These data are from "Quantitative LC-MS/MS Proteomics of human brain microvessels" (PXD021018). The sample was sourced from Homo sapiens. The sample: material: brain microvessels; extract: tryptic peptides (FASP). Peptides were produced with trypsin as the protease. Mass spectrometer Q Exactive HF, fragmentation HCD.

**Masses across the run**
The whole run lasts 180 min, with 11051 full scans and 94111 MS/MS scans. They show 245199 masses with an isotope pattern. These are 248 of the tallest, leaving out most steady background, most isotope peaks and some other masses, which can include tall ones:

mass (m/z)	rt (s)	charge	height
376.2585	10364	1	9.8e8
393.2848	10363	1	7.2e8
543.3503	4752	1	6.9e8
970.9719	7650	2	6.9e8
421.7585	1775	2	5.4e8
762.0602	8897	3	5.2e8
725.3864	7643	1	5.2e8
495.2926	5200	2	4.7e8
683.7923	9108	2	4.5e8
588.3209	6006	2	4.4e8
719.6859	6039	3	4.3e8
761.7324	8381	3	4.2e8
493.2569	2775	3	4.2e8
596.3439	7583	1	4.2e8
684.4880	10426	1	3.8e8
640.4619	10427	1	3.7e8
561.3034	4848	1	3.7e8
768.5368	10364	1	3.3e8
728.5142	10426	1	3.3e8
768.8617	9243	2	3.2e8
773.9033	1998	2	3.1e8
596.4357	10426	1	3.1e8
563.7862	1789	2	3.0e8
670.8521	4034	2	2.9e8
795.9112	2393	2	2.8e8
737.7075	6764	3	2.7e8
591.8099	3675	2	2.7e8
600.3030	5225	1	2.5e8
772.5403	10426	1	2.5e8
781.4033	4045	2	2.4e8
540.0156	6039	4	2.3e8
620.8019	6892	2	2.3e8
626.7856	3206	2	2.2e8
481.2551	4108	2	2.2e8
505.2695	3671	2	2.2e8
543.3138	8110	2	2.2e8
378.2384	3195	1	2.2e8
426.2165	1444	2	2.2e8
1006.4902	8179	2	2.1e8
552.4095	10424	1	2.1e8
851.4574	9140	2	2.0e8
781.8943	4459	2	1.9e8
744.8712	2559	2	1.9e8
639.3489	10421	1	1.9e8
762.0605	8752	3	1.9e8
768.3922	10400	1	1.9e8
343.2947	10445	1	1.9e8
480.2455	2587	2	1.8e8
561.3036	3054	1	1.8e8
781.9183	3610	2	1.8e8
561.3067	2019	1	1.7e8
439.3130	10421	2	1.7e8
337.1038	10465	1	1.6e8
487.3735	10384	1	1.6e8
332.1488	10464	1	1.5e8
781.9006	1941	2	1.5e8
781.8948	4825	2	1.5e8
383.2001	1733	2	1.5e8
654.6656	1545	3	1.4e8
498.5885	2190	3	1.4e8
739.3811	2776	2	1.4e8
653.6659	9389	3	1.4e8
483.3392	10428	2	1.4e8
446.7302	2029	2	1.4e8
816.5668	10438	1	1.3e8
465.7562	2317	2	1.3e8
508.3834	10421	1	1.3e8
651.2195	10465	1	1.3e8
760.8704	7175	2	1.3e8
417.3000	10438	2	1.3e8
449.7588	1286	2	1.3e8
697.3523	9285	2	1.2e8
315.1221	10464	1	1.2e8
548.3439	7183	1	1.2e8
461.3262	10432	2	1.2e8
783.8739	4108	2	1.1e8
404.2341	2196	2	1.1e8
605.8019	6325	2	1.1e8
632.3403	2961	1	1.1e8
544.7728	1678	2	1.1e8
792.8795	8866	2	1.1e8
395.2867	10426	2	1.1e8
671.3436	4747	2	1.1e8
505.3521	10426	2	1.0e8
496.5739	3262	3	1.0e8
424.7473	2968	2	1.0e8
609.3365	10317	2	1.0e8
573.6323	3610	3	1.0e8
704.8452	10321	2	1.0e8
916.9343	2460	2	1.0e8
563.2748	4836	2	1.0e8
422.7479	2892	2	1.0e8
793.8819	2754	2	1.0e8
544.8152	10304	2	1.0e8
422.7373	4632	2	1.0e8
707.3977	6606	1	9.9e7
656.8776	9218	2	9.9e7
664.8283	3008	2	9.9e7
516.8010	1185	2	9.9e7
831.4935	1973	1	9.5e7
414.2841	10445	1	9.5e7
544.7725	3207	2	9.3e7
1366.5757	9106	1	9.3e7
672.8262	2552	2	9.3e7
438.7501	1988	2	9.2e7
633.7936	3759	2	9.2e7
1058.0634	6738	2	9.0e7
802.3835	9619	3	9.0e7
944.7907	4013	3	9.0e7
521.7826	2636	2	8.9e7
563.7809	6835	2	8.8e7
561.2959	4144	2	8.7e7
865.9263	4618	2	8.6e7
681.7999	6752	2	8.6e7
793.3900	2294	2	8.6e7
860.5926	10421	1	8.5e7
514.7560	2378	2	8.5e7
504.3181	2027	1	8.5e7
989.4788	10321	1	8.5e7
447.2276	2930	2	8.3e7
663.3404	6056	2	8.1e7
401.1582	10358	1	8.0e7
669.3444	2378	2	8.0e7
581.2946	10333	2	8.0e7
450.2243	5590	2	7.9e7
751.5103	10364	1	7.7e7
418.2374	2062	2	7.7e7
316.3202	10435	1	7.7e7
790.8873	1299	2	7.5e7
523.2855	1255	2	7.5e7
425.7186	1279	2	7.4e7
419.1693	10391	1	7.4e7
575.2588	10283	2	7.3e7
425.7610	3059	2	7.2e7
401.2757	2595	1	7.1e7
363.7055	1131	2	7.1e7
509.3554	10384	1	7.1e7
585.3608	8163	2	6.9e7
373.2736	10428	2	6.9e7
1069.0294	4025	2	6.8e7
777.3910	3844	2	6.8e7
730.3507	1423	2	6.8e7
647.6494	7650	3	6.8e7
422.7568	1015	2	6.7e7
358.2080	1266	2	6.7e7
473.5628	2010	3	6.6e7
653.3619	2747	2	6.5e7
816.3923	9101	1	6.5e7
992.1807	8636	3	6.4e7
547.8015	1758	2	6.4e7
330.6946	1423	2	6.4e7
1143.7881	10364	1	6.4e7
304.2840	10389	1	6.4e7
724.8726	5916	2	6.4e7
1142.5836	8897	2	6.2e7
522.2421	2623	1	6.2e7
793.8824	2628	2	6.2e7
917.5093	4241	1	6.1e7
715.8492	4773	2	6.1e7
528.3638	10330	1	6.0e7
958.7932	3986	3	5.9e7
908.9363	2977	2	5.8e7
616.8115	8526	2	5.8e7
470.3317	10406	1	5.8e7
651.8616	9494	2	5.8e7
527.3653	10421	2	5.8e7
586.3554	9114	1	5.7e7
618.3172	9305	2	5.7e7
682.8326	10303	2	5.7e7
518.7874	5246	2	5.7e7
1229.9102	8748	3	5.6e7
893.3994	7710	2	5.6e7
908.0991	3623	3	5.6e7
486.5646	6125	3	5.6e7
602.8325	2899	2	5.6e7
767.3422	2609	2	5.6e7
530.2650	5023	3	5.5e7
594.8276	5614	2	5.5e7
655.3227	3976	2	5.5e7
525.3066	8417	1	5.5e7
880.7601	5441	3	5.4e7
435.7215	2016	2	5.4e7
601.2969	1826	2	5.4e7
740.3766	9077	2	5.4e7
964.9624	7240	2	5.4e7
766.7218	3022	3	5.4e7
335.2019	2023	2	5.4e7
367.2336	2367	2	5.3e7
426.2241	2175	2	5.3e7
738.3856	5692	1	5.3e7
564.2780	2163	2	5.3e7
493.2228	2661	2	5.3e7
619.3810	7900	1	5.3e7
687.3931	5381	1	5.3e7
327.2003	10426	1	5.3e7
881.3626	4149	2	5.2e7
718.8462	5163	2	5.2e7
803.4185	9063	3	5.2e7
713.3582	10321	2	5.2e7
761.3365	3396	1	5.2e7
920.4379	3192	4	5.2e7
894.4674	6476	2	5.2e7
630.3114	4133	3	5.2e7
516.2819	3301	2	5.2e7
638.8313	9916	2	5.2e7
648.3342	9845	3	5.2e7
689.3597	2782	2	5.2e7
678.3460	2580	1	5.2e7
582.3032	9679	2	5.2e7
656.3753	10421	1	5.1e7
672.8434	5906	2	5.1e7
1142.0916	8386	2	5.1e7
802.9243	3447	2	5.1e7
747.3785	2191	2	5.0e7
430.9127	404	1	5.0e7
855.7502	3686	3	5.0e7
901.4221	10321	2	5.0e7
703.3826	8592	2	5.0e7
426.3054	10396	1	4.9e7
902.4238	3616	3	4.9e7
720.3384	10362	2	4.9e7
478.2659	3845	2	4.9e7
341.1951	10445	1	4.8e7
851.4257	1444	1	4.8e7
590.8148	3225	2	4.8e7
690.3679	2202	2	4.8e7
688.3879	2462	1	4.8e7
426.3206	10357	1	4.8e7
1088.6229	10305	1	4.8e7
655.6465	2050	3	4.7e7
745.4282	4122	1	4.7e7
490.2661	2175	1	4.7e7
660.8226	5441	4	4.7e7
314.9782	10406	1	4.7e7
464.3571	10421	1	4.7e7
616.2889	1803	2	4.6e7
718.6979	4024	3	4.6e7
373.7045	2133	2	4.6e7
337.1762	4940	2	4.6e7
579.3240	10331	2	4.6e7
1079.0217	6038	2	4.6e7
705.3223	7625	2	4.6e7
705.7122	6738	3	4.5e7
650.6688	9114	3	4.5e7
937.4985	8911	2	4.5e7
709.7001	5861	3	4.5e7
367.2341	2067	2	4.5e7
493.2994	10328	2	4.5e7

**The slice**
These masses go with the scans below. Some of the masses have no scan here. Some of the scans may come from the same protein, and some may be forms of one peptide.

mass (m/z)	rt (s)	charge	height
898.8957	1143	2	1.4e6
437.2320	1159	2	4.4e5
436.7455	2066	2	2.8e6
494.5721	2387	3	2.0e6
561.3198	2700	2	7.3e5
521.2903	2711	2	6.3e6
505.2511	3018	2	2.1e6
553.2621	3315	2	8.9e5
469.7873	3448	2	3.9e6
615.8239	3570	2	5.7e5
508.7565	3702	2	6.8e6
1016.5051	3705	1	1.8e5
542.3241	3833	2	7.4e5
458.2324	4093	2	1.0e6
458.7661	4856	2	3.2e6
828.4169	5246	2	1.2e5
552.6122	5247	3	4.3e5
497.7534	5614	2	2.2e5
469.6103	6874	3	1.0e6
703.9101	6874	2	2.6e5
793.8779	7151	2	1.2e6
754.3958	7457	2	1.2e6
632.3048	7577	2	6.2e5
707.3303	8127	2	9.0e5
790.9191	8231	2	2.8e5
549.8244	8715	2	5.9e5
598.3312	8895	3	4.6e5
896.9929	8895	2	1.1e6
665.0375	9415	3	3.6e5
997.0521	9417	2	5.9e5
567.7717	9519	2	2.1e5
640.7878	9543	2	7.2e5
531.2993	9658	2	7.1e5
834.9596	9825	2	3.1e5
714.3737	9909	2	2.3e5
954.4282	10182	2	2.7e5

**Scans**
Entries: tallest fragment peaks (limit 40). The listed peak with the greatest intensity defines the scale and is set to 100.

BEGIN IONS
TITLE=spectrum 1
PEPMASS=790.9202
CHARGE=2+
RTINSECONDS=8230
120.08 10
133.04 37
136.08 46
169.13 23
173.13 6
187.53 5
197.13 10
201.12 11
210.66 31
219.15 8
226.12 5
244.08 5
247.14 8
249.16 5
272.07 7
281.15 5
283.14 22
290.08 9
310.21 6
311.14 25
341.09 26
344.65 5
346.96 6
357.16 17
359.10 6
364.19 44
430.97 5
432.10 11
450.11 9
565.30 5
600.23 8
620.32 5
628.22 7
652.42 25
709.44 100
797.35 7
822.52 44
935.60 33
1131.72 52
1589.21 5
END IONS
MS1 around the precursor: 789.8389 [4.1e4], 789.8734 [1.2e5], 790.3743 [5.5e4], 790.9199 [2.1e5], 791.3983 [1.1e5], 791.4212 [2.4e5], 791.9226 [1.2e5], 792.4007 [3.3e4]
Peak labels: y6 652.42 | y7 709.44 | y8 822.52 | y9 935.60 | y11 1131.72 | b2 290.08 | b3 450.11 | b2-H2O 272.07 | b3-H2O 432.10 | b5-H2O 628.22 | int PV-CO 169.13 | int PV 197.13 | int PVL 310.21 | int C[Carbamidomethyl]PV 357.16 | Imm-C(cam) 133.04
Call: EC[Carbamidomethyl]C[Carbamidomethyl]PVLLGPPLLGR, 0.90
From: Monocarboxylate transporter 1 (SLC16A1, P53985)

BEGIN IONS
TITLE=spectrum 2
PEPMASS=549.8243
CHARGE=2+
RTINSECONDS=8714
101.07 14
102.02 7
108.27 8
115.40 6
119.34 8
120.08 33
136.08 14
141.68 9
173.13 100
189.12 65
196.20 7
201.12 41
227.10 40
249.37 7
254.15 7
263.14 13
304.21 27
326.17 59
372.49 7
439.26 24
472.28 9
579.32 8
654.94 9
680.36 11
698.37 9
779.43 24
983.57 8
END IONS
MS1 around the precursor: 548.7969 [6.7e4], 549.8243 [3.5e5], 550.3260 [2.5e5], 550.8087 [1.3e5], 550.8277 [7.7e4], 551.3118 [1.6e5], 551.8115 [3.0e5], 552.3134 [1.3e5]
Peak labels: y2 189.12 | b2 201.12 | b5 472.28 | b7 698.37 | b7-H2O 680.36 | b8-H2O 779.43 | a2 173.13 | int PE 227.10 | int PEV 326.17 | int PEVL 439.26
Call: TVLGTPEVLLG, 0.85
From: Trifunctional enzyme subunit alpha, mitochondrial (HADHA, P40939)

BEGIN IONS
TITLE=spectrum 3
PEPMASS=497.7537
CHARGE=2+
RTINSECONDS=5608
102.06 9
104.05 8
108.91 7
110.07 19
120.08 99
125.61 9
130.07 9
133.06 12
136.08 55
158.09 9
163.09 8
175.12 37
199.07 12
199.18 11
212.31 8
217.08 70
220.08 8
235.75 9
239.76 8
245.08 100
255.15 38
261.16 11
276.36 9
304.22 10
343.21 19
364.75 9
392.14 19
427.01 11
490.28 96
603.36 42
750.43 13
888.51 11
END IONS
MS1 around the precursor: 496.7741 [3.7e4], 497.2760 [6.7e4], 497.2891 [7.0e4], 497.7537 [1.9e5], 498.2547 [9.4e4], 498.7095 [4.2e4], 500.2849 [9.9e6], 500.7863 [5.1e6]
Peak labels: y1 175.12 | y3 343.21 | y4 490.28 | y5 603.36 | y6 750.43 | b2 245.08 | b3 392.14 | y1-NH3 158.09 | y2-NH3 255.15 | a2 217.08 | int FI 261.16 | Imm-E 102.06 | Imm-F 120.08
Call: DEFIFAPR, 0.99
From: Aspartyl aminopeptidase (DNPEP, Q9ULA0)

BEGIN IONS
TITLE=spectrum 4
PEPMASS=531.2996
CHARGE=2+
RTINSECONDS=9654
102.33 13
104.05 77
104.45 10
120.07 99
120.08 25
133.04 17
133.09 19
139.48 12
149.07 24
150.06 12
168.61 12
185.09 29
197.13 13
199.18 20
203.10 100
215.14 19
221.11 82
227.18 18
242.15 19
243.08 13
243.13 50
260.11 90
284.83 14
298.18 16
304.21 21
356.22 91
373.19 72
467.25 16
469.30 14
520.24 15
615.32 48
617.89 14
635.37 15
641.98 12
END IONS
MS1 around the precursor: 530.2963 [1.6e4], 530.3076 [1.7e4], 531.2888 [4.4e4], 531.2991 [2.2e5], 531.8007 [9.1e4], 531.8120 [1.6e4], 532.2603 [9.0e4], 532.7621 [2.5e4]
Peak labels: y1 120.07 | y2 221.11 | b2 260.11 | b3 373.19 | b5 615.32 | y2-H2O 203.10 | b2-NH3 243.08 | int IT-H2O 197.13 | int LL-CO 199.18 | int IT 215.14 | int LL 227.18 | int QL 242.15 | int LE 243.13 | int LLE 356.22 | int LLEI 469.30 | Imm-M 104.05
Call: MQLLEIITT, 0.99
From: Trifunctional enzyme subunit alpha, mitochondrial (HADHA, P40939)

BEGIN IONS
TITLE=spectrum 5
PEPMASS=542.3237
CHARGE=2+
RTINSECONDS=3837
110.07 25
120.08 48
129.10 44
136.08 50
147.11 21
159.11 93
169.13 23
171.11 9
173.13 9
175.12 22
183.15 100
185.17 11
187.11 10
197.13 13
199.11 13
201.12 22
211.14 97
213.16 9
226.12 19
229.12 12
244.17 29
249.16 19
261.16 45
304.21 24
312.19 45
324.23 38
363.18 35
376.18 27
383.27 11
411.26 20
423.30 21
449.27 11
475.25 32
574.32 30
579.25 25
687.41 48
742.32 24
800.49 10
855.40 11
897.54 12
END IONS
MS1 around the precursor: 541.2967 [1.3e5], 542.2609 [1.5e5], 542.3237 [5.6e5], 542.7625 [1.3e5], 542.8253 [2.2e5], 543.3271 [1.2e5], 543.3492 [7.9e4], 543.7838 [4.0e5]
Peak labels: y1 147.11 | y2 261.16 | y3 376.18 | y4 475.25 | y5 574.32 | y6 687.41 | y7 800.49 | y8 897.54 | y8++ 449.27 | b2 187.11 | y1-H2O 129.10 | a2 159.11 | int PLL 324.23 | int VPLL 423.30
Call: SVPLLVVDNK, 0.99
From: Coatomer subunit alpha (COPA, P53621)

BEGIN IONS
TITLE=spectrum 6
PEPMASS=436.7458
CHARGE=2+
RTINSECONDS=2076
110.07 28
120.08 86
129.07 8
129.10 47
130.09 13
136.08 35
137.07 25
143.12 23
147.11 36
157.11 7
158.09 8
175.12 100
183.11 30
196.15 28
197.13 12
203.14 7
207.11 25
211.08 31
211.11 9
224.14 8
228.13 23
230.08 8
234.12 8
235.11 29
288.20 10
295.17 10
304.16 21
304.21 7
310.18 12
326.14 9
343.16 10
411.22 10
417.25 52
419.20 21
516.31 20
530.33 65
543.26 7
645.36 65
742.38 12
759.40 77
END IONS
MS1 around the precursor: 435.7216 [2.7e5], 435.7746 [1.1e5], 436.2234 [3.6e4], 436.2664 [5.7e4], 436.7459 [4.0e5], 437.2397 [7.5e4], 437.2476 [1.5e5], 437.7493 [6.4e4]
Peak labels: y1 175.12 | y2 304.16 | y3 417.25 | y4 530.33 | y5 645.36 | y6 759.40 | b2 228.13 | b3 343.16 | y1-H2O 157.11 | y1-NH3 158.09 | y6-NH3 742.38 | b2-NH3 211.11 | b3-NH3 326.14 | int ND 230.08
Call: LNDLIQ[Deamidated]R, 0.99
From: Coatomer subunit alpha (COPA, P53621) (or a close relative)

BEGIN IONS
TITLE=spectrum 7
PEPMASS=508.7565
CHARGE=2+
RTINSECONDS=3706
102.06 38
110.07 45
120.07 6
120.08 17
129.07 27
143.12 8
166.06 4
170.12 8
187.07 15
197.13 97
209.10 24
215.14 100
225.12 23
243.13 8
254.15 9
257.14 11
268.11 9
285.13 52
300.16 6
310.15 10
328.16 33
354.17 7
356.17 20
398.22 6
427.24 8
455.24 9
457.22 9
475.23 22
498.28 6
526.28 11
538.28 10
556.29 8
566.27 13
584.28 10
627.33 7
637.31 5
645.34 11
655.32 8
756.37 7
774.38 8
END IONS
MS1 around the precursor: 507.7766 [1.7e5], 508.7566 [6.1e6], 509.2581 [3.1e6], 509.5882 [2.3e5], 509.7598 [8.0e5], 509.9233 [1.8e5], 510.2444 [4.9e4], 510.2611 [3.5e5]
Peak labels: y1 120.07 | y3 328.16 | y4 475.23 | y6 645.34 | y7 774.38 | b2 243.13 | y3-H2O 310.15 | y4-H2O 457.22 | y6-H2O 627.33 | y7-H2O 756.37 | b2-H2O 225.12 | b3-H2O 354.17 | a1 102.06 | a2 215.14 | int EG 187.07 | int HA 209.10 | int FH-CO 257.14 | int FH 285.13 | int IEG 300.16 | int FHA 356.17 | int IFH 398.22 | int GIFH 455.24 | Imm-H 110.07 | Imm-F 120.08
Call: EIEGIFHAT, 0.99
From: Monocarboxylate transporter 1 (SLC16A1, P53985)

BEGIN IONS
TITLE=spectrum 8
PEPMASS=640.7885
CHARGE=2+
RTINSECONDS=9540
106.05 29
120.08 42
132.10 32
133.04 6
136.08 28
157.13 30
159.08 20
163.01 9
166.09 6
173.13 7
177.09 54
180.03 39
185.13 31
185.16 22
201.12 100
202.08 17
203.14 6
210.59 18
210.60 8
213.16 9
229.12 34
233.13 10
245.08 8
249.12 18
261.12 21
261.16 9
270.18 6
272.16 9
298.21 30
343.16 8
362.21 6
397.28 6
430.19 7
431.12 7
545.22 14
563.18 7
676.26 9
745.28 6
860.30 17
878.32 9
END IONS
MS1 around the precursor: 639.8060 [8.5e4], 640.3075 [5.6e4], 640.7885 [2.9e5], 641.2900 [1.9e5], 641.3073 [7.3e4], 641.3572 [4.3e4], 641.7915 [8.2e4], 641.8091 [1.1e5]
Peak labels: y1 106.05 | y2 177.09 | b2 229.12 | b3 343.16 | b4 430.19 | b5 545.22 | b6 676.26 | b8 878.32 | y2-H2O 159.08 | y3-H2O 272.16 | b8-H2O 860.30 | a2 201.12 | int LA-CO 157.13 | int LA 185.13 | int NS 202.08 | int ILA 298.21
Call: DLNSDMDSILAS, 0.99
From: Trifunctional enzyme subunit alpha, mitochondrial (HADHA, P40939)

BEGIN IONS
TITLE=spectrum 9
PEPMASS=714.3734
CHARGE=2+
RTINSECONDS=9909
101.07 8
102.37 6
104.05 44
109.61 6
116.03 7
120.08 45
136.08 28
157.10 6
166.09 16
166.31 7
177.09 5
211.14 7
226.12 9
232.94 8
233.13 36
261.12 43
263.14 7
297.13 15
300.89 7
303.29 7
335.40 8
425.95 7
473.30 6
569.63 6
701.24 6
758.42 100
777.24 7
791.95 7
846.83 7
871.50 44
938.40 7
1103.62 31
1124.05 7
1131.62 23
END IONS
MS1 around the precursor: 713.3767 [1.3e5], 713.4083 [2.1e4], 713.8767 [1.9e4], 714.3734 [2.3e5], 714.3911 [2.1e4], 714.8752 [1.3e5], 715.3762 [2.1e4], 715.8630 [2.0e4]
Peak labels: y1 166.09 | y2 297.13 | b6 758.42 | b7 871.50 | b9 1131.62 | a9 1103.62 | int PL 211.14 | int PY-CO 233.13 | int PY 261.12 | Imm-M 104.05 | Imm-F 120.08 | Imm-Y 136.08
Call: LRPLYDIPYMF, 0.80
From: Staphylococcal nuclease domain-containing protein 1 (SND1, Q7KZF4), if the peptide is right

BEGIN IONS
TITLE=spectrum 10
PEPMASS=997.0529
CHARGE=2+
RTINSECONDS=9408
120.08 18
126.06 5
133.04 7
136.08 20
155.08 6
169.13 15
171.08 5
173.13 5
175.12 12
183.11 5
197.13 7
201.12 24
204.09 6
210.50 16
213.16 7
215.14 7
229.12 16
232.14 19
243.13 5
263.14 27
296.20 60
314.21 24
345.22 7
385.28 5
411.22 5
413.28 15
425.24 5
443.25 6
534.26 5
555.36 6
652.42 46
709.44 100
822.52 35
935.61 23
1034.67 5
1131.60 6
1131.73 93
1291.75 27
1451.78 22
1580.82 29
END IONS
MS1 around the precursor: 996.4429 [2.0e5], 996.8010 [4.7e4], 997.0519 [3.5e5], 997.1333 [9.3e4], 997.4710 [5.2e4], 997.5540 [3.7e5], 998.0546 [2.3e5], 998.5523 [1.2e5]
Against scan 1, this peptide measures about 412.27 Da heavier. Shared peaks include that scan's y6, y7, y8, y9 and y11.
Peak labels: y1 175.12 | y2 232.14 | y3 345.22 | y5 555.36 | y6 652.42 | y7 709.44 | y8 822.52 | y9 935.61 | y10 1034.67 | y11 1131.73 | y12 1291.75 | y13 1451.78 | y14 1580.82 | b2 201.12 | b3 314.21 | b4 413.28 | b2-H2O 183.11 | b3-H2O 296.20 | a2 173.13 | a4 385.28 | int GP 155.08 | int PV-CO 169.13 | int PV 197.13 | int IV 213.16 | int TI 215.14 | int VE 229.12 | int TIVE 443.25 | Imm-C(cam) 133.04
Call: VTIVEC[Carbamidomethyl]C[Carbamidomethyl]PVLLGPPLLGR, 0.99
From: Monocarboxylate transporter 1 (SLC16A1, P53985)

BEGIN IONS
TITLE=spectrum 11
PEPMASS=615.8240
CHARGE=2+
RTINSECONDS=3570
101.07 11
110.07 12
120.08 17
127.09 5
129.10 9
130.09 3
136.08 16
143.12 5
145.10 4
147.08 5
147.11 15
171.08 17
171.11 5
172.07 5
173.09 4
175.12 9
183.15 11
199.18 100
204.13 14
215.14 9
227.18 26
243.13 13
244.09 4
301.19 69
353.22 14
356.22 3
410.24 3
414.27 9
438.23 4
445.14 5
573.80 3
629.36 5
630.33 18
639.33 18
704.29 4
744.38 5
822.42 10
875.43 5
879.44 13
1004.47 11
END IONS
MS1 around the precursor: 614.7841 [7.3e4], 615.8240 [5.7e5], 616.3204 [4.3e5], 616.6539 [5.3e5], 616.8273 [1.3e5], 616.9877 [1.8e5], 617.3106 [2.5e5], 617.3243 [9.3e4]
Peak labels: y1 147.11 | y2 204.13 | y3 301.19 | y4 414.27 | y6 629.36 | y7 744.38 | y8 875.43 | y9 1004.47 | b2 227.18 | b3 356.22 | y1-H2O 129.10 | y1-NH3 130.09 | a2 199.18 | int IE-CO 215.14 | int IE 243.13 | Imm-Q 101.07
Call: LIEMDSQLPGK, 0.99
From: Rabankyrin-5 (ANKFY1, Q9P2R3)

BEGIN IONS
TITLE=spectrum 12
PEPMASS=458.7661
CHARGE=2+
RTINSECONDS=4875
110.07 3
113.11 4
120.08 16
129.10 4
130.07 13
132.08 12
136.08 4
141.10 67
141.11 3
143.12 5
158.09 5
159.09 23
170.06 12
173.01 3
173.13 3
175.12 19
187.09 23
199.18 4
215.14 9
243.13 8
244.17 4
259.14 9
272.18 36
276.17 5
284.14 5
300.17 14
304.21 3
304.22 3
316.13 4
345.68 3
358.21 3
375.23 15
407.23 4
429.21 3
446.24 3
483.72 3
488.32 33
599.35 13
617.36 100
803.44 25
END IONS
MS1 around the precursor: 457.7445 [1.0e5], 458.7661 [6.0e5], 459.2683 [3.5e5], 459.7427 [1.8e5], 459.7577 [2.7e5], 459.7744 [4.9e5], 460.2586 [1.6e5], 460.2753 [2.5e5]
Peak labels: y1 175.12 | y2 276.17 | y3 375.23 | y4 488.32 | y5 617.36 | y6 803.44 | b2 300.17 | b3 429.21 | y1-NH3 158.09 | y2-NH3 259.14 | y3-NH3 358.21 | y5-H2O 599.35 | a2 272.18 | int EL-CO 215.14 | int EL 243.13 | int WE 316.13 | Imm-W 159.09
Call: LWELVTR, 0.99
From: Scaffold protein ILK (ILK, Q13418)

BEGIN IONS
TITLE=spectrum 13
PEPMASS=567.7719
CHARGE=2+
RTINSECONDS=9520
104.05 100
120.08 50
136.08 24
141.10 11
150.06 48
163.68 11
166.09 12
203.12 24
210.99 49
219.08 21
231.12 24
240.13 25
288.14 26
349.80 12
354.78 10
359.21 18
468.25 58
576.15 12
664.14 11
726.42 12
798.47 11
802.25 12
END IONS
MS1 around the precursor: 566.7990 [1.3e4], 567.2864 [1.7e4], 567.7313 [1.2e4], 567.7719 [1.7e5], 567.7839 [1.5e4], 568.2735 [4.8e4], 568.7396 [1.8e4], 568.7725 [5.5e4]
Peak labels: y1 150.06 | b2 231.12 | b3 288.14 | a2 203.12 | int PAA 240.13 | int PAALD 468.25 | Imm-M 104.05
Call: MVGVPAALDMM, 0.60
From: Trifunctional enzyme subunit alpha, mitochondrial (HADHA, P40939), if the peptide is right

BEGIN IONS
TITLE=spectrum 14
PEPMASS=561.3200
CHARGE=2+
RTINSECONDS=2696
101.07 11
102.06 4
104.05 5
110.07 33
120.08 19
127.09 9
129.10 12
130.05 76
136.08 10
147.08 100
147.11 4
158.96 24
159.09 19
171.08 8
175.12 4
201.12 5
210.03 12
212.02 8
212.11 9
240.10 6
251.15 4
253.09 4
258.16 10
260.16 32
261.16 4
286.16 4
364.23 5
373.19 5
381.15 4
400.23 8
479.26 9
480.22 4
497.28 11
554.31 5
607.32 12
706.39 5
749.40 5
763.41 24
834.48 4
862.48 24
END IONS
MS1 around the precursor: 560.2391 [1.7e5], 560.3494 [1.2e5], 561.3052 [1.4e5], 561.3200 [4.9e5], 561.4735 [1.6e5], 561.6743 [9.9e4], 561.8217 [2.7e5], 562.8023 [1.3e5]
Peak labels: y1 147.08 | y2 260.16 | b3 364.23 | b4 479.26 | b5 607.32 | b6 706.39 | b7 763.41 | b8 862.48 | y1-NH3 130.05 | a8 834.48 | int LH 251.15 | int HD 253.09 | int HDQ 381.15 | int HDQV 480.22 | Imm-Q 101.07 | Imm-H 110.07
Call: LLHDQVGVIQ, 0.99
From: Coatomer subunit alpha (COPA, P53621)

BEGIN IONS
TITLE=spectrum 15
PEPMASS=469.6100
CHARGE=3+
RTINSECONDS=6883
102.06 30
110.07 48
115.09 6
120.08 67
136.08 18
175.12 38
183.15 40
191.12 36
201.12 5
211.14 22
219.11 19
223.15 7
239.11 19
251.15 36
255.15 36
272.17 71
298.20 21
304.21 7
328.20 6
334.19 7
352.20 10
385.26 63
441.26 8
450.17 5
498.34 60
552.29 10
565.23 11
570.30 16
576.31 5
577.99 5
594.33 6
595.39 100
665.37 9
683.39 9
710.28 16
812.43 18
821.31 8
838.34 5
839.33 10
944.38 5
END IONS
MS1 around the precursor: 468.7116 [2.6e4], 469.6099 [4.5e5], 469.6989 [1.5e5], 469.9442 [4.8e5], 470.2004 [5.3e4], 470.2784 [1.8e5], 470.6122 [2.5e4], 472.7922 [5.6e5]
Peak labels: y1 175.12 | y2 272.17 | y3 385.26 | y4 498.34 | y5 595.39 | y5++ 298.20 | b2 219.11 | b5 570.30 | b6 683.39 | b7 812.43 | y2-NH3 255.15 | b5-H2O 552.29 | b6-H2O 665.37 | a2 191.12 | int PL-CO 183.15 | int PL 211.14 | int LH-CO 223.15 | int HT 239.11 | int LH 251.15 | int LHT-H2O 334.19 | int LHT 352.20 | Imm-E 102.06 | Imm-H 110.07 | Imm-F 120.08
Call: AFLHTLEPLIPR, 0.99
From: Scaffold protein ILK (ILK, Q13418)

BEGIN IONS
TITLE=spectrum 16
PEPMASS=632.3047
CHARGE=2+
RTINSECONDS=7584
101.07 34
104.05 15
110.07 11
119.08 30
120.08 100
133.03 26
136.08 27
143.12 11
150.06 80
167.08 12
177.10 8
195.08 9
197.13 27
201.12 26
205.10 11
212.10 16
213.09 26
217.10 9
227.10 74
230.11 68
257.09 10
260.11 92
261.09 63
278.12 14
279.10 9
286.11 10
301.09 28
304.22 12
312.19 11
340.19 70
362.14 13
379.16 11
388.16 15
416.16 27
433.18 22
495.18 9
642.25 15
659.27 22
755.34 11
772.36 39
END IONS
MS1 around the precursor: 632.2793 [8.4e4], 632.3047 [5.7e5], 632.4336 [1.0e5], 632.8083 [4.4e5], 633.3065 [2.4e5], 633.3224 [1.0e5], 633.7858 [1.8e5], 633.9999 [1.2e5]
Peak labels: y1 150.06 | y2 278.12 | y3 379.16 | b2 205.10 | b5 433.18 | b7 659.27 | b8 772.36 | y2-H2O 260.11 | y2-NH3 261.09 | y3-NH3 362.14 | b5-NH3 416.16 | b7-NH3 642.25 | b8-NH3 755.34 | a2 177.10 | int NP 212.10 | int PE 227.10 | int TQ 230.11 | int GGGN 286.11 | int PEL 340.19 | Imm-Q 101.07 | Imm-M 104.05 | Imm-F 120.08
Call: FGGGNPELLTQM, 0.99
From: Trifunctional enzyme subunit alpha, mitochondrial (HADHA, P40939)

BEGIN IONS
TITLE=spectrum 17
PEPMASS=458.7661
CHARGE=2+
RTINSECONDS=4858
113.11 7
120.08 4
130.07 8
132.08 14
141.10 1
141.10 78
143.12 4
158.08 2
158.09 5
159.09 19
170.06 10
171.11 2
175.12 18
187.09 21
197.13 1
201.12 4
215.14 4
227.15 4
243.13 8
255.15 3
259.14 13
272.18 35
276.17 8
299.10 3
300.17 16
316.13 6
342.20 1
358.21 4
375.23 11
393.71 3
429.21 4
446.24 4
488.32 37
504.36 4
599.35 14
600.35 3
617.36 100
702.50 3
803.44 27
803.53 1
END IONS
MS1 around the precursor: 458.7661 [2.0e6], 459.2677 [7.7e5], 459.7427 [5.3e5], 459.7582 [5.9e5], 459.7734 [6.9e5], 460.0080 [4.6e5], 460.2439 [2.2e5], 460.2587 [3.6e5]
Same precursor as scan 12 and at about the same time. The peaks in common include scan 12's b2, b3, y1, y2, y3, y4, y5 and y6.
Peak labels: y1 175.12 | y2 276.17 | y3 375.23 | y4 488.32 | y5 617.36 | y6 803.44 | b2 300.17 | b3 429.21 | y1-NH3 158.09 | y2-NH3 259.14 | y3-NH3 358.21 | y5-H2O 599.35 | y6-NH3++ 393.71 | a2 272.18 | int VT 201.12 | int EL-CO 215.14 | int EL 243.13 | int WE 316.13 | int ELV 342.20 | Imm-W 159.09
Call: LWELVTR, 0.99
From: Scaffold protein ILK (ILK, Q13418)

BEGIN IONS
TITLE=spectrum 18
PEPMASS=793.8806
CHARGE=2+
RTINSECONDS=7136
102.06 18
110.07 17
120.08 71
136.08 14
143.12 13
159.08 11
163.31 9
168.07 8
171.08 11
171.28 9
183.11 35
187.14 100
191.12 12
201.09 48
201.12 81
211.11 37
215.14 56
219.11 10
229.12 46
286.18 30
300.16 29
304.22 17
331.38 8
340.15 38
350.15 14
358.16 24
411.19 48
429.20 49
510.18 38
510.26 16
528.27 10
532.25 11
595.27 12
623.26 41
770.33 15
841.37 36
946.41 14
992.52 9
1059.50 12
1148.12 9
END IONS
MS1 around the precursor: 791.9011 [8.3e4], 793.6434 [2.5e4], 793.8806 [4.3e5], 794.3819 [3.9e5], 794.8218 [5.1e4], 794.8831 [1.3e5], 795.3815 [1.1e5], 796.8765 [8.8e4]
Peak labels: y8 946.41 | y9 1059.50 | b2 229.12 | b3 358.16 | b4 429.20 | b5 528.27 | y2-H2O 159.08 | b2-H2O 211.11 | b3-H2O 340.15 | b4-H2O 411.19 | b5-H2O 510.26 | a1 102.06 | a2 201.12 | int FA-CO 191.12 | int EA 201.09 | int FA 219.11 | int VEA 300.16 | int PDH 350.15 | int PDHC[Carbamidomethyl] 510.18 | int PDHC[Carbamidomethyl]I 623.26 | int PDHC[Carbamidomethyl]IF 770.33 | Imm-H 110.07 | Imm-F 120.08
Call: EVEAVIPDHC[Carbamidomethyl]IFAS, 0.90
From: Trifunctional enzyme subunit alpha, mitochondrial (HADHA, P40939)

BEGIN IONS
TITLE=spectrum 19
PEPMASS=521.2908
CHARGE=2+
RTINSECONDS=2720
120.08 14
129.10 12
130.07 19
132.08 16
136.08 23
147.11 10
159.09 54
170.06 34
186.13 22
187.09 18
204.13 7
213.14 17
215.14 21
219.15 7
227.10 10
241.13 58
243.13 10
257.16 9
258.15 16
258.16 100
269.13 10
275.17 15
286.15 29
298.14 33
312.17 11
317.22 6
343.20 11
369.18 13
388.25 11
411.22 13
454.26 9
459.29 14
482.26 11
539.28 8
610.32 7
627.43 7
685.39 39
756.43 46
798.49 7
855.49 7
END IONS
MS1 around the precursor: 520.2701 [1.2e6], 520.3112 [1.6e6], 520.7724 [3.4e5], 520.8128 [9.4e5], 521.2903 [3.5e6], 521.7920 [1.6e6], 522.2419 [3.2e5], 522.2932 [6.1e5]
Peak labels: y1 147.11 | y2 275.17 | y3 388.25 | y4 459.29 | y6 685.39 | y6++ 343.20 | y7 756.43 | y8 855.49 | b2 286.15 | y1-H2O 129.10 | y2-H2O 257.16 | y2-NH3 258.15 | a2 258.16 | int PE 227.10 | int APE 298.14 | int APEA 369.18 | int PEAL 411.22 | int PEALQ 539.28 | Imm-W 159.09
Call: WVAPEALQK, 0.99
From: Scaffold protein ILK (ILK, Q13418)

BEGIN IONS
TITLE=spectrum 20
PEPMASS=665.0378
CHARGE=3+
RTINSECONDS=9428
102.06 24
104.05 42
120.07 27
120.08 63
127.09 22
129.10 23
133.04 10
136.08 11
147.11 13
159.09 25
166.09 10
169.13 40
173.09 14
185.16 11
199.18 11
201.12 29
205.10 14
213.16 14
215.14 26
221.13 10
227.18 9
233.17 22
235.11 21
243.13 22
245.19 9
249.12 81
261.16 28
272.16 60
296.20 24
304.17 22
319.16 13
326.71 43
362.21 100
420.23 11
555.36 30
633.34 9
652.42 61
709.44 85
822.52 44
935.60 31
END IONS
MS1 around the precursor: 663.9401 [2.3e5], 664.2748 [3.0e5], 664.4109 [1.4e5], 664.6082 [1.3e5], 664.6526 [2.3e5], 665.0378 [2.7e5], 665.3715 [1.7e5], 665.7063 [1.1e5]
Same neutral mass as scan 10, at another charge and at about the same time. Recurring here: that scan's b2, y5, y6, y7, y8 and y9.
Peak labels: y5 555.36 | y6 652.42 | y6++ 326.71 | y7 709.44 | y8 822.52 | y9 935.60 | b2 201.12 | b3-H2O 296.20 | Imm-E 102.06 | Imm-C(cam) 133.04
Call: VTIVEC[Carbamidomethyl]C[Carbamidomethyl]PVLLGPPLLGR, 0.90
From: Monocarboxylate transporter 1 (SLC16A1, P53985)

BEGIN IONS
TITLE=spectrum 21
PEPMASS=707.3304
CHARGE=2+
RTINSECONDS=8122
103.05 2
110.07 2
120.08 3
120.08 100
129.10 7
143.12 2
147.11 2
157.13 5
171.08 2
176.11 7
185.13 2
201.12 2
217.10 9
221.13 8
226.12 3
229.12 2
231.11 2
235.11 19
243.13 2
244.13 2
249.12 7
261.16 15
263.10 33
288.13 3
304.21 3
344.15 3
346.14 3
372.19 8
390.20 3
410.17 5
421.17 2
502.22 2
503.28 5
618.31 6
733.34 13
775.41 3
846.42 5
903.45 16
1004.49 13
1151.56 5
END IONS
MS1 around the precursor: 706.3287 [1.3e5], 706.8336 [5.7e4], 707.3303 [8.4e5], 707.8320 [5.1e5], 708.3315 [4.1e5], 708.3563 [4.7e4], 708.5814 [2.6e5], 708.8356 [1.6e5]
Peak labels: y1 147.11 | y2 261.16 | y3 390.20 | y4 503.28 | y5 618.31 | y6 733.34 | y7 846.42 | y8 903.45 | y9 1004.49 | y10 1151.56 | b2 263.10 | b3 410.17 | y1-H2O 129.10 | y2-NH3 244.13 | y3-H2O 372.19 | a2 235.11 | int ID-CO 201.12 | int FT-CO 221.13 | int ID 229.12 | int FT-H2O 231.11 | int LE 243.13 | int FT 249.12 | int IDD 344.15 | int DFTG 421.17 | Imm-F 120.08
Call: FDFTGIDDLENK, 0.99
From: Replication protein A 70 kDa DNA-binding subunit (RPA1, P27694)

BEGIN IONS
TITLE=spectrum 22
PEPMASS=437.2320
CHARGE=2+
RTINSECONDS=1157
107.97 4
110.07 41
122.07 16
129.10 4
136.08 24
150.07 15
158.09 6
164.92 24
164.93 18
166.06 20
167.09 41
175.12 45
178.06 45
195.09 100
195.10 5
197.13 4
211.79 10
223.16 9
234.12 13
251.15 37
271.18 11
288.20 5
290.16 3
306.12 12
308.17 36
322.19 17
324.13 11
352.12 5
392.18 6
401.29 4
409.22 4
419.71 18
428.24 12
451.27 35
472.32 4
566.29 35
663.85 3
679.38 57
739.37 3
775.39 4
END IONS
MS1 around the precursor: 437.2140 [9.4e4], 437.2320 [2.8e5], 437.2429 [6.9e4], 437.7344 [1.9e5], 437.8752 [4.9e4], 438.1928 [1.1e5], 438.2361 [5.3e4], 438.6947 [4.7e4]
Peak labels: y1 175.12 | y2 288.20 | y3 451.27 | y4 566.29 | y5 679.38 | b2 195.09 | b3 308.17 | y1-NH3 158.09 | y2-NH3 271.18 | b3-H2O 290.16 | a2 167.09 | int HL-CO 223.16 | int HL 251.15 | int LDY 392.18 | Imm-H 110.07 | Imm-Y 136.08
Call: GHLDYIR, 0.99
From: Coatomer subunit alpha (COPA, P53621)

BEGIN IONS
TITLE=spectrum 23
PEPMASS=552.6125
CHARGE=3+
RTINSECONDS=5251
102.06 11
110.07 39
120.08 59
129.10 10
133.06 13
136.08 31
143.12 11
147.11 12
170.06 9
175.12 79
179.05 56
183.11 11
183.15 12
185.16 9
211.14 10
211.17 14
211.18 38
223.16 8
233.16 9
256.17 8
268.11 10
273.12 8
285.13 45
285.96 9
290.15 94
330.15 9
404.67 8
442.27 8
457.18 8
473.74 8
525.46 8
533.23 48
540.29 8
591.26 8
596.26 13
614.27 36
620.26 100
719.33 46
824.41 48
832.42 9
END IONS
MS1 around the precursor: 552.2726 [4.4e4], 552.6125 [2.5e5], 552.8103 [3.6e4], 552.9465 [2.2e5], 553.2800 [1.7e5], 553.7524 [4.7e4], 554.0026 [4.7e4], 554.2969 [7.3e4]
Peak labels: y1 175.12 | y2 290.15 | y5 533.23 | y6 620.26 | y7 719.33 | y8 832.42 | b2 285.13 | b5 614.27 | b7 824.41 | y2-NH3 273.12 | b5-H2O 596.26 | int PL-CO 183.15 | int PL 211.14 | int PTM 330.15 | int PTMPL 540.29 | Imm-H 110.07 | Imm-F 120.08
Call: FHPTMPLIVSGADDR, 0.99
From: Coatomer subunit alpha (COPA, P53621)

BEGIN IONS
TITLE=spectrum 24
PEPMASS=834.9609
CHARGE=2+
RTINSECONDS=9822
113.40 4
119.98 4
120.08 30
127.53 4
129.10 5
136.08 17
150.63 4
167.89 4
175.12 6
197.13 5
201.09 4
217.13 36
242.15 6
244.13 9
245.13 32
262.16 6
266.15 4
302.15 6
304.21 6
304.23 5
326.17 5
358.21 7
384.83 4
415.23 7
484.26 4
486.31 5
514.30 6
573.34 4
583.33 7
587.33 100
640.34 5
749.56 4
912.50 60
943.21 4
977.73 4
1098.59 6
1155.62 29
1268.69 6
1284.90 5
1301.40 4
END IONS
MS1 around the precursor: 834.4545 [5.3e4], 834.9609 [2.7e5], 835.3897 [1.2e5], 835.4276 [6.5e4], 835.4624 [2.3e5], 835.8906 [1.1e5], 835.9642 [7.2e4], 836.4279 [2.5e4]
Peak labels: y1 175.12 | y5 587.33 | y8 912.50 | y10 1098.59 | y11 1155.62 | y12 1268.69 | b5 514.30 | b7-H2O 640.34 | a2 129.10 | a5 486.31 | int VP 197.13 | int PF-CO 217.13 | int GSV 244.13 | int PF 245.13 | int PLD 326.17 | int PFL 358.21 | int PFLG 415.23 | Imm-F 120.08
Call: GVPFLGSVPLDPALMR, 0.90
From: Cytosolic Fe-S cluster assembly factor NUBP2 (NUBP2, Q9Y5Y2)

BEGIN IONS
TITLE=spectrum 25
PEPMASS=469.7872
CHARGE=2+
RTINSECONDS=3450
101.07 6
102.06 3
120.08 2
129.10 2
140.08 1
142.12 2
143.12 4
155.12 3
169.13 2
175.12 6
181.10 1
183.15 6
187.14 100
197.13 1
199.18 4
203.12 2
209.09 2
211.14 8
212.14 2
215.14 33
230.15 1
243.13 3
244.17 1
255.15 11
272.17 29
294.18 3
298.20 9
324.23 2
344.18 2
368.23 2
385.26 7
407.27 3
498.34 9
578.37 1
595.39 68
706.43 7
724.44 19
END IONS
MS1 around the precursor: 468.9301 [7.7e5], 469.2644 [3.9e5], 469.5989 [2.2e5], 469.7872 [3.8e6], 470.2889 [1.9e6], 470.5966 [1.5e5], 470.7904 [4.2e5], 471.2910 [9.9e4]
Relative to scan 15, this peptide measures about 468.25 Da lighter. The peaks in common include scan 15's y1, y2, y3, y4, y5 and y5++. Moved by the same mass: scan 15's b6 to 215.14 (b2 here), b7 to 344.18 (b3 here).
Peak labels: y1 175.12 | y2 272.17 | y3 385.26 | y4 498.34 | y5 595.39 | y5++ 298.20 | y6 724.44 | b2 215.14 | b3 344.18 | y2-NH3 255.15 | y3-NH3 368.23 | y5-NH3 578.37 | y6-H2O 706.43 | b2-H2O 197.13 | a2 187.14 | int PL-CO 183.15 | int PL 211.14 | int LE 243.13 | int PLI 324.23 | Imm-E 102.06
Call: TLEPLIPR, 0.99
From: Scaffold protein ILK (ILK, Q13418)

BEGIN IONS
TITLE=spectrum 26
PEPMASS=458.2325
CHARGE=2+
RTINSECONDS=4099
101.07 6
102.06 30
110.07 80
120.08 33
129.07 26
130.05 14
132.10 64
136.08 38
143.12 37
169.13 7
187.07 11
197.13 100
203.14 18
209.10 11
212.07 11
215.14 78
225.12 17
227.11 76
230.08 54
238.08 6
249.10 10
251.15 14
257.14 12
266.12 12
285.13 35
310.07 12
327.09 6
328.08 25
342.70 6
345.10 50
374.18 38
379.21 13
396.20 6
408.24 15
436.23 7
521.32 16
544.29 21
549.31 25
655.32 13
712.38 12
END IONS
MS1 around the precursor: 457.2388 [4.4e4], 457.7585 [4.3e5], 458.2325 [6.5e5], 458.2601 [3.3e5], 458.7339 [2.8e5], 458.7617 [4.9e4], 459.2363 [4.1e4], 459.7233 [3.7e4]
Against scan 7, this peptide measures about 101.05 Da lighter. Shifted by that mass: that scan's y3 to 227.11 (y2 here), y4 to 374.18 (y3 here), y6 to 544.29 (y5 here).
Peak labels: y2 227.11 | y3 374.18 | y5 544.29 | y2-H2O 209.10 | y6-H2O 655.32 | b2-H2O 225.12 | a1 102.06 | a2 215.14 | Imm-H 110.07 | Imm-F 120.08
Call: EIEGIFHA, 0.70
From: Monocarboxylate transporter 1 (SLC16A1, P53985), if the peptide is right

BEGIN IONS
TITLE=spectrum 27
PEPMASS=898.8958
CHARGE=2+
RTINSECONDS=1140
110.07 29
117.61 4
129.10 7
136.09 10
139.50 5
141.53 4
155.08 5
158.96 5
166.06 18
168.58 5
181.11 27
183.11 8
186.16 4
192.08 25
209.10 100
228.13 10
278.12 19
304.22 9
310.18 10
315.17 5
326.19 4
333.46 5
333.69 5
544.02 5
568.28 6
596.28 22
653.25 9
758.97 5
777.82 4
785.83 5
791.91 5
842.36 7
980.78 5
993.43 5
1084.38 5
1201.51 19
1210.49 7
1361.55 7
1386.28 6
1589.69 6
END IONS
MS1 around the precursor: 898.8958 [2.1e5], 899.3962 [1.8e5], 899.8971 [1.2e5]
Peak labels: -
Call: no reliable match

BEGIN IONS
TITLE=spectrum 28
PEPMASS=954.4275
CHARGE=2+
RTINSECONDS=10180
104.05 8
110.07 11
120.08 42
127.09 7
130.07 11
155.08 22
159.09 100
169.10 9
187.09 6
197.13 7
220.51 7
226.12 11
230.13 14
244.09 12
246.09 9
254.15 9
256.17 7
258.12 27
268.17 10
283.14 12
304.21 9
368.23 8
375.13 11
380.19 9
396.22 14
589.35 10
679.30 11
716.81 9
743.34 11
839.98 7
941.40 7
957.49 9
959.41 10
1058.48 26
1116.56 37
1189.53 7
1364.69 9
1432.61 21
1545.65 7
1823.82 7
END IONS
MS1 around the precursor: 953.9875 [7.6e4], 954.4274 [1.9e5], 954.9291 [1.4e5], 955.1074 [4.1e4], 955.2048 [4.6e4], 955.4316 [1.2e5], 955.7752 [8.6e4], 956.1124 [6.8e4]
Peak labels: b3 380.19 | b6 743.34 | b8 959.41 | b9 1058.48 | b10 1189.53 | b12 1432.61 | b12++ 716.81 | b8-H2O 941.40 | int WA-CO 230.13 | int NE 244.09 | int MN 246.09 | int WA 258.12 | int MNE 375.13 | Imm-M 104.05 | Imm-H 110.07 | Imm-F 120.08 | Imm-W 159.09
Call: ELHSEFSEVMNEIWAS, 0.85
From: Trifunctional enzyme subunit alpha, mitochondrial (HADHA, P40939)

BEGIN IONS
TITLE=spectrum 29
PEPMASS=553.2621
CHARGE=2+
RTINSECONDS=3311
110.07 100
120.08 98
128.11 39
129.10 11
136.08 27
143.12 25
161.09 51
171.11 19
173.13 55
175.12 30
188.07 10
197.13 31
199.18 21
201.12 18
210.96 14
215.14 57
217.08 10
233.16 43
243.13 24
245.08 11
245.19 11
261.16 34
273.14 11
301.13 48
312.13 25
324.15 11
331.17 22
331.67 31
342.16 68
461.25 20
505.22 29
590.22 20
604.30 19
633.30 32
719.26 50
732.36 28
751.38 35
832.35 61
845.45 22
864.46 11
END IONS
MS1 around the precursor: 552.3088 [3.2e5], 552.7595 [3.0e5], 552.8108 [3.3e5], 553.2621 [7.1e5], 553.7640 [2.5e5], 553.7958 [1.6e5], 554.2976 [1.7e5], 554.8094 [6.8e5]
Peak labels: y2 161.09 | b3 312.13 | b5 590.22 | b6 719.26 | b7 832.35 | Imm-H 110.07 | Imm-Y 136.08
Call: SSHYDELLAA, 0.99
From: Staphylococcal nuclease domain-containing protein 1 (SND1, Q7KZF4)

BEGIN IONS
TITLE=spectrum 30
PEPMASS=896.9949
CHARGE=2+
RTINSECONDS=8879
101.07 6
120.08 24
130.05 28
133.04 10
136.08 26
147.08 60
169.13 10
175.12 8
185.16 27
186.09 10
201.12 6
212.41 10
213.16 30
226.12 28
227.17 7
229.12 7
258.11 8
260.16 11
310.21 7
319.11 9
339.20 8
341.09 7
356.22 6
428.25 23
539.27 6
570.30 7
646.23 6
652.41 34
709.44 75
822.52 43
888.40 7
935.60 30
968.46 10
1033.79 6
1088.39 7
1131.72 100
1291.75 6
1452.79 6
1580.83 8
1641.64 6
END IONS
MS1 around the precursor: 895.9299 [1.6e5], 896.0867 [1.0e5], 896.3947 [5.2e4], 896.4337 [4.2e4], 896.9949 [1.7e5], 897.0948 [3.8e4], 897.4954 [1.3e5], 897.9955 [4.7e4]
Against scan 10, this peptide measures about 200.12 Da lighter. Shared peaks include scan 10's y1, y6, y7, y8, y9, y11, y12 and y14. Shifted by that mass: scan 10's b4 to 213.16 (b2 here).
Peak labels: y1 175.12 | y6 652.41 | y7 709.44 | y8 822.52 | y9 935.60 | y11 1131.72 | y12 1291.75 | y14 1580.83 | b2 213.16 | a2 185.16 | int VE-CO 201.12 | int LL 227.17 | int VE 229.12 | int PVL 310.21 | Imm-C(cam) 133.04
Call: IVEC[Carbamidomethyl]C[Carbamidomethyl]PVLLGPPLLGR, 0.99
From: Monocarboxylate transporter 1 (SLC16A1, P53985)

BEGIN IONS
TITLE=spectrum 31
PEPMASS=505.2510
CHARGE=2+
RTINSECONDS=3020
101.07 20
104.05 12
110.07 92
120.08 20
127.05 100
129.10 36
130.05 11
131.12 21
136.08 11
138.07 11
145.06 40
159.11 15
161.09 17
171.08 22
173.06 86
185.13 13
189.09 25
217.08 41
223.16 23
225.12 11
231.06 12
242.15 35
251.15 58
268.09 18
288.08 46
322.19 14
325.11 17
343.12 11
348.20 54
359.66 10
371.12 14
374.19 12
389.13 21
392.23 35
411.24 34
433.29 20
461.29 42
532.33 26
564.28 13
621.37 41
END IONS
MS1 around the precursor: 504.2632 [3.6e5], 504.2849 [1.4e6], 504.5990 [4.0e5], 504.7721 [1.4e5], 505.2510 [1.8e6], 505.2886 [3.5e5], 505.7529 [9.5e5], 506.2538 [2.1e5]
Peak labels: y2 161.09 | y4 411.24 | y6 621.37 | b2 173.06 | b3 288.08 | b4 389.13 | b4-H2O 371.12 | b7-H2O++ 359.66 | a2 145.06 | int HLA 322.19 | int PLH 348.20 | int PLHL 461.29 | int PLHLA 532.33 | Imm-H 110.07
Call: GDDTPLHLAA, 0.99
From: Scaffold protein ILK (ILK, Q13418)

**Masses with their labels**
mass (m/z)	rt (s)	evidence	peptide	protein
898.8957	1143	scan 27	unassigned	-
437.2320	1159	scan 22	GHLDYIR	COPA
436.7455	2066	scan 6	LNDLIQ[Deamidated]R	COPA (or a close relative)
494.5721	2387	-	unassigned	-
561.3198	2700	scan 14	LLHDQVGVIQ	COPA
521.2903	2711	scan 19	WVAPEALQK	ILK
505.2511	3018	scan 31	GDDTPLHLAA	ILK
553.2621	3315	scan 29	SSHYDELLAA	SND1
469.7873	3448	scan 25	TLEPLIPR	ILK
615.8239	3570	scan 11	LIEMDSQLPGK	ANKFY1
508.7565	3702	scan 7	EIEGIFHAT	SLC16A1
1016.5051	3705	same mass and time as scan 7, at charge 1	EIEGIFHAT	SLC16A1
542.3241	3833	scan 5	SVPLLVVDNK	COPA
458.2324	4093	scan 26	EIEGIFHA (uncertain)	SLC16A1, if the peptide is right
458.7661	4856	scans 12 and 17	LWELVTR	ILK
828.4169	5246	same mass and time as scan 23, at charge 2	FHPTMPLIVSGADDR	COPA
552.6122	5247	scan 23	FHPTMPLIVSGADDR	COPA
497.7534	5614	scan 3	DEFIFAPR	DNPEP
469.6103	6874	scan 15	AFLHTLEPLIPR	ILK
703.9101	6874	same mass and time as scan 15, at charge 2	AFLHTLEPLIPR	ILK
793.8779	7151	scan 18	EVEAVIPDHC[Carbamidomethyl]IFAS	HADHA
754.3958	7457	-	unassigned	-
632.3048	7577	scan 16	FGGGNPELLTQM	HADHA
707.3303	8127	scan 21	FDFTGIDDLENK	RPA1
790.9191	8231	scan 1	EC[Carbamidomethyl]C[Carbamidomethyl]PVLLGPPLLGR	SLC16A1
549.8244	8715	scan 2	TVLGTPEVLLG	HADHA
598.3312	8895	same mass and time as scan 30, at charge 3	IVEC[Carbamidomethyl]C[Carbamidomethyl]PVLLGPPLLGR	SLC16A1
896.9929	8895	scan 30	IVEC[Carbamidomethyl]C[Carbamidomethyl]PVLLGPPLLGR	SLC16A1
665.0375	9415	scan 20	VTIVEC[Carbamidomethyl]C[Carbamidomethyl]PVLLGPPLLGR	SLC16A1
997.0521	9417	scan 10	VTIVEC[Carbamidomethyl]C[Carbamidomethyl]PVLLGPPLLGR	SLC16A1
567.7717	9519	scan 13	MVGVPAALDMM (uncertain)	HADHA, if the peptide is right
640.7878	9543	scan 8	DLNSDMDSILAS	HADHA
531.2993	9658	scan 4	MQLLEIITT	HADHA
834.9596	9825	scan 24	GVPFLGSVPLDPALMR	NUBP2
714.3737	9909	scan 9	LRPLYDIPYMF (uncertain)	SND1, if the peptide is right
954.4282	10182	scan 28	ELHSEFSEVMNEIWAS	HADHA

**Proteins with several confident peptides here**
- Scans 1, 7, 10, 20 and 30: 4 peptides of Monocarboxylate transporter 1 (SLC16A1, P53985). These scans cover residues 46-54 and 394-411 of its 500 residues. Scan 26 may belong here too.
- Scans 2, 4, 8, 16, 18 and 28: 6 peptides of Trifunctional enzyme subunit alpha, mitochondrial (HADHA, P40939). These scans cover residues 67-82, 167-177, 461-474, 506-514, 611-622 and 647-658 of its 763 residues. Scan 13 may belong here too.
- Scans 5, 6, 14, 22 and 23: 5 peptides of Coatomer subunit alpha (COPA, P53621). These scans cover residues 91-97, 213-227, 942-951, 1003-1009 and 1035-1044 of its 1224 residues. 1 of the peptides could also come from a close relative.
- Scans 12, 15, 17, 19, 25 and 31: 5 peptides of Scaffold protein ILK (ILK, Q13418). These scans cover residues 66-75, 306-317, 355-363 and 382-388 of its 452 residues.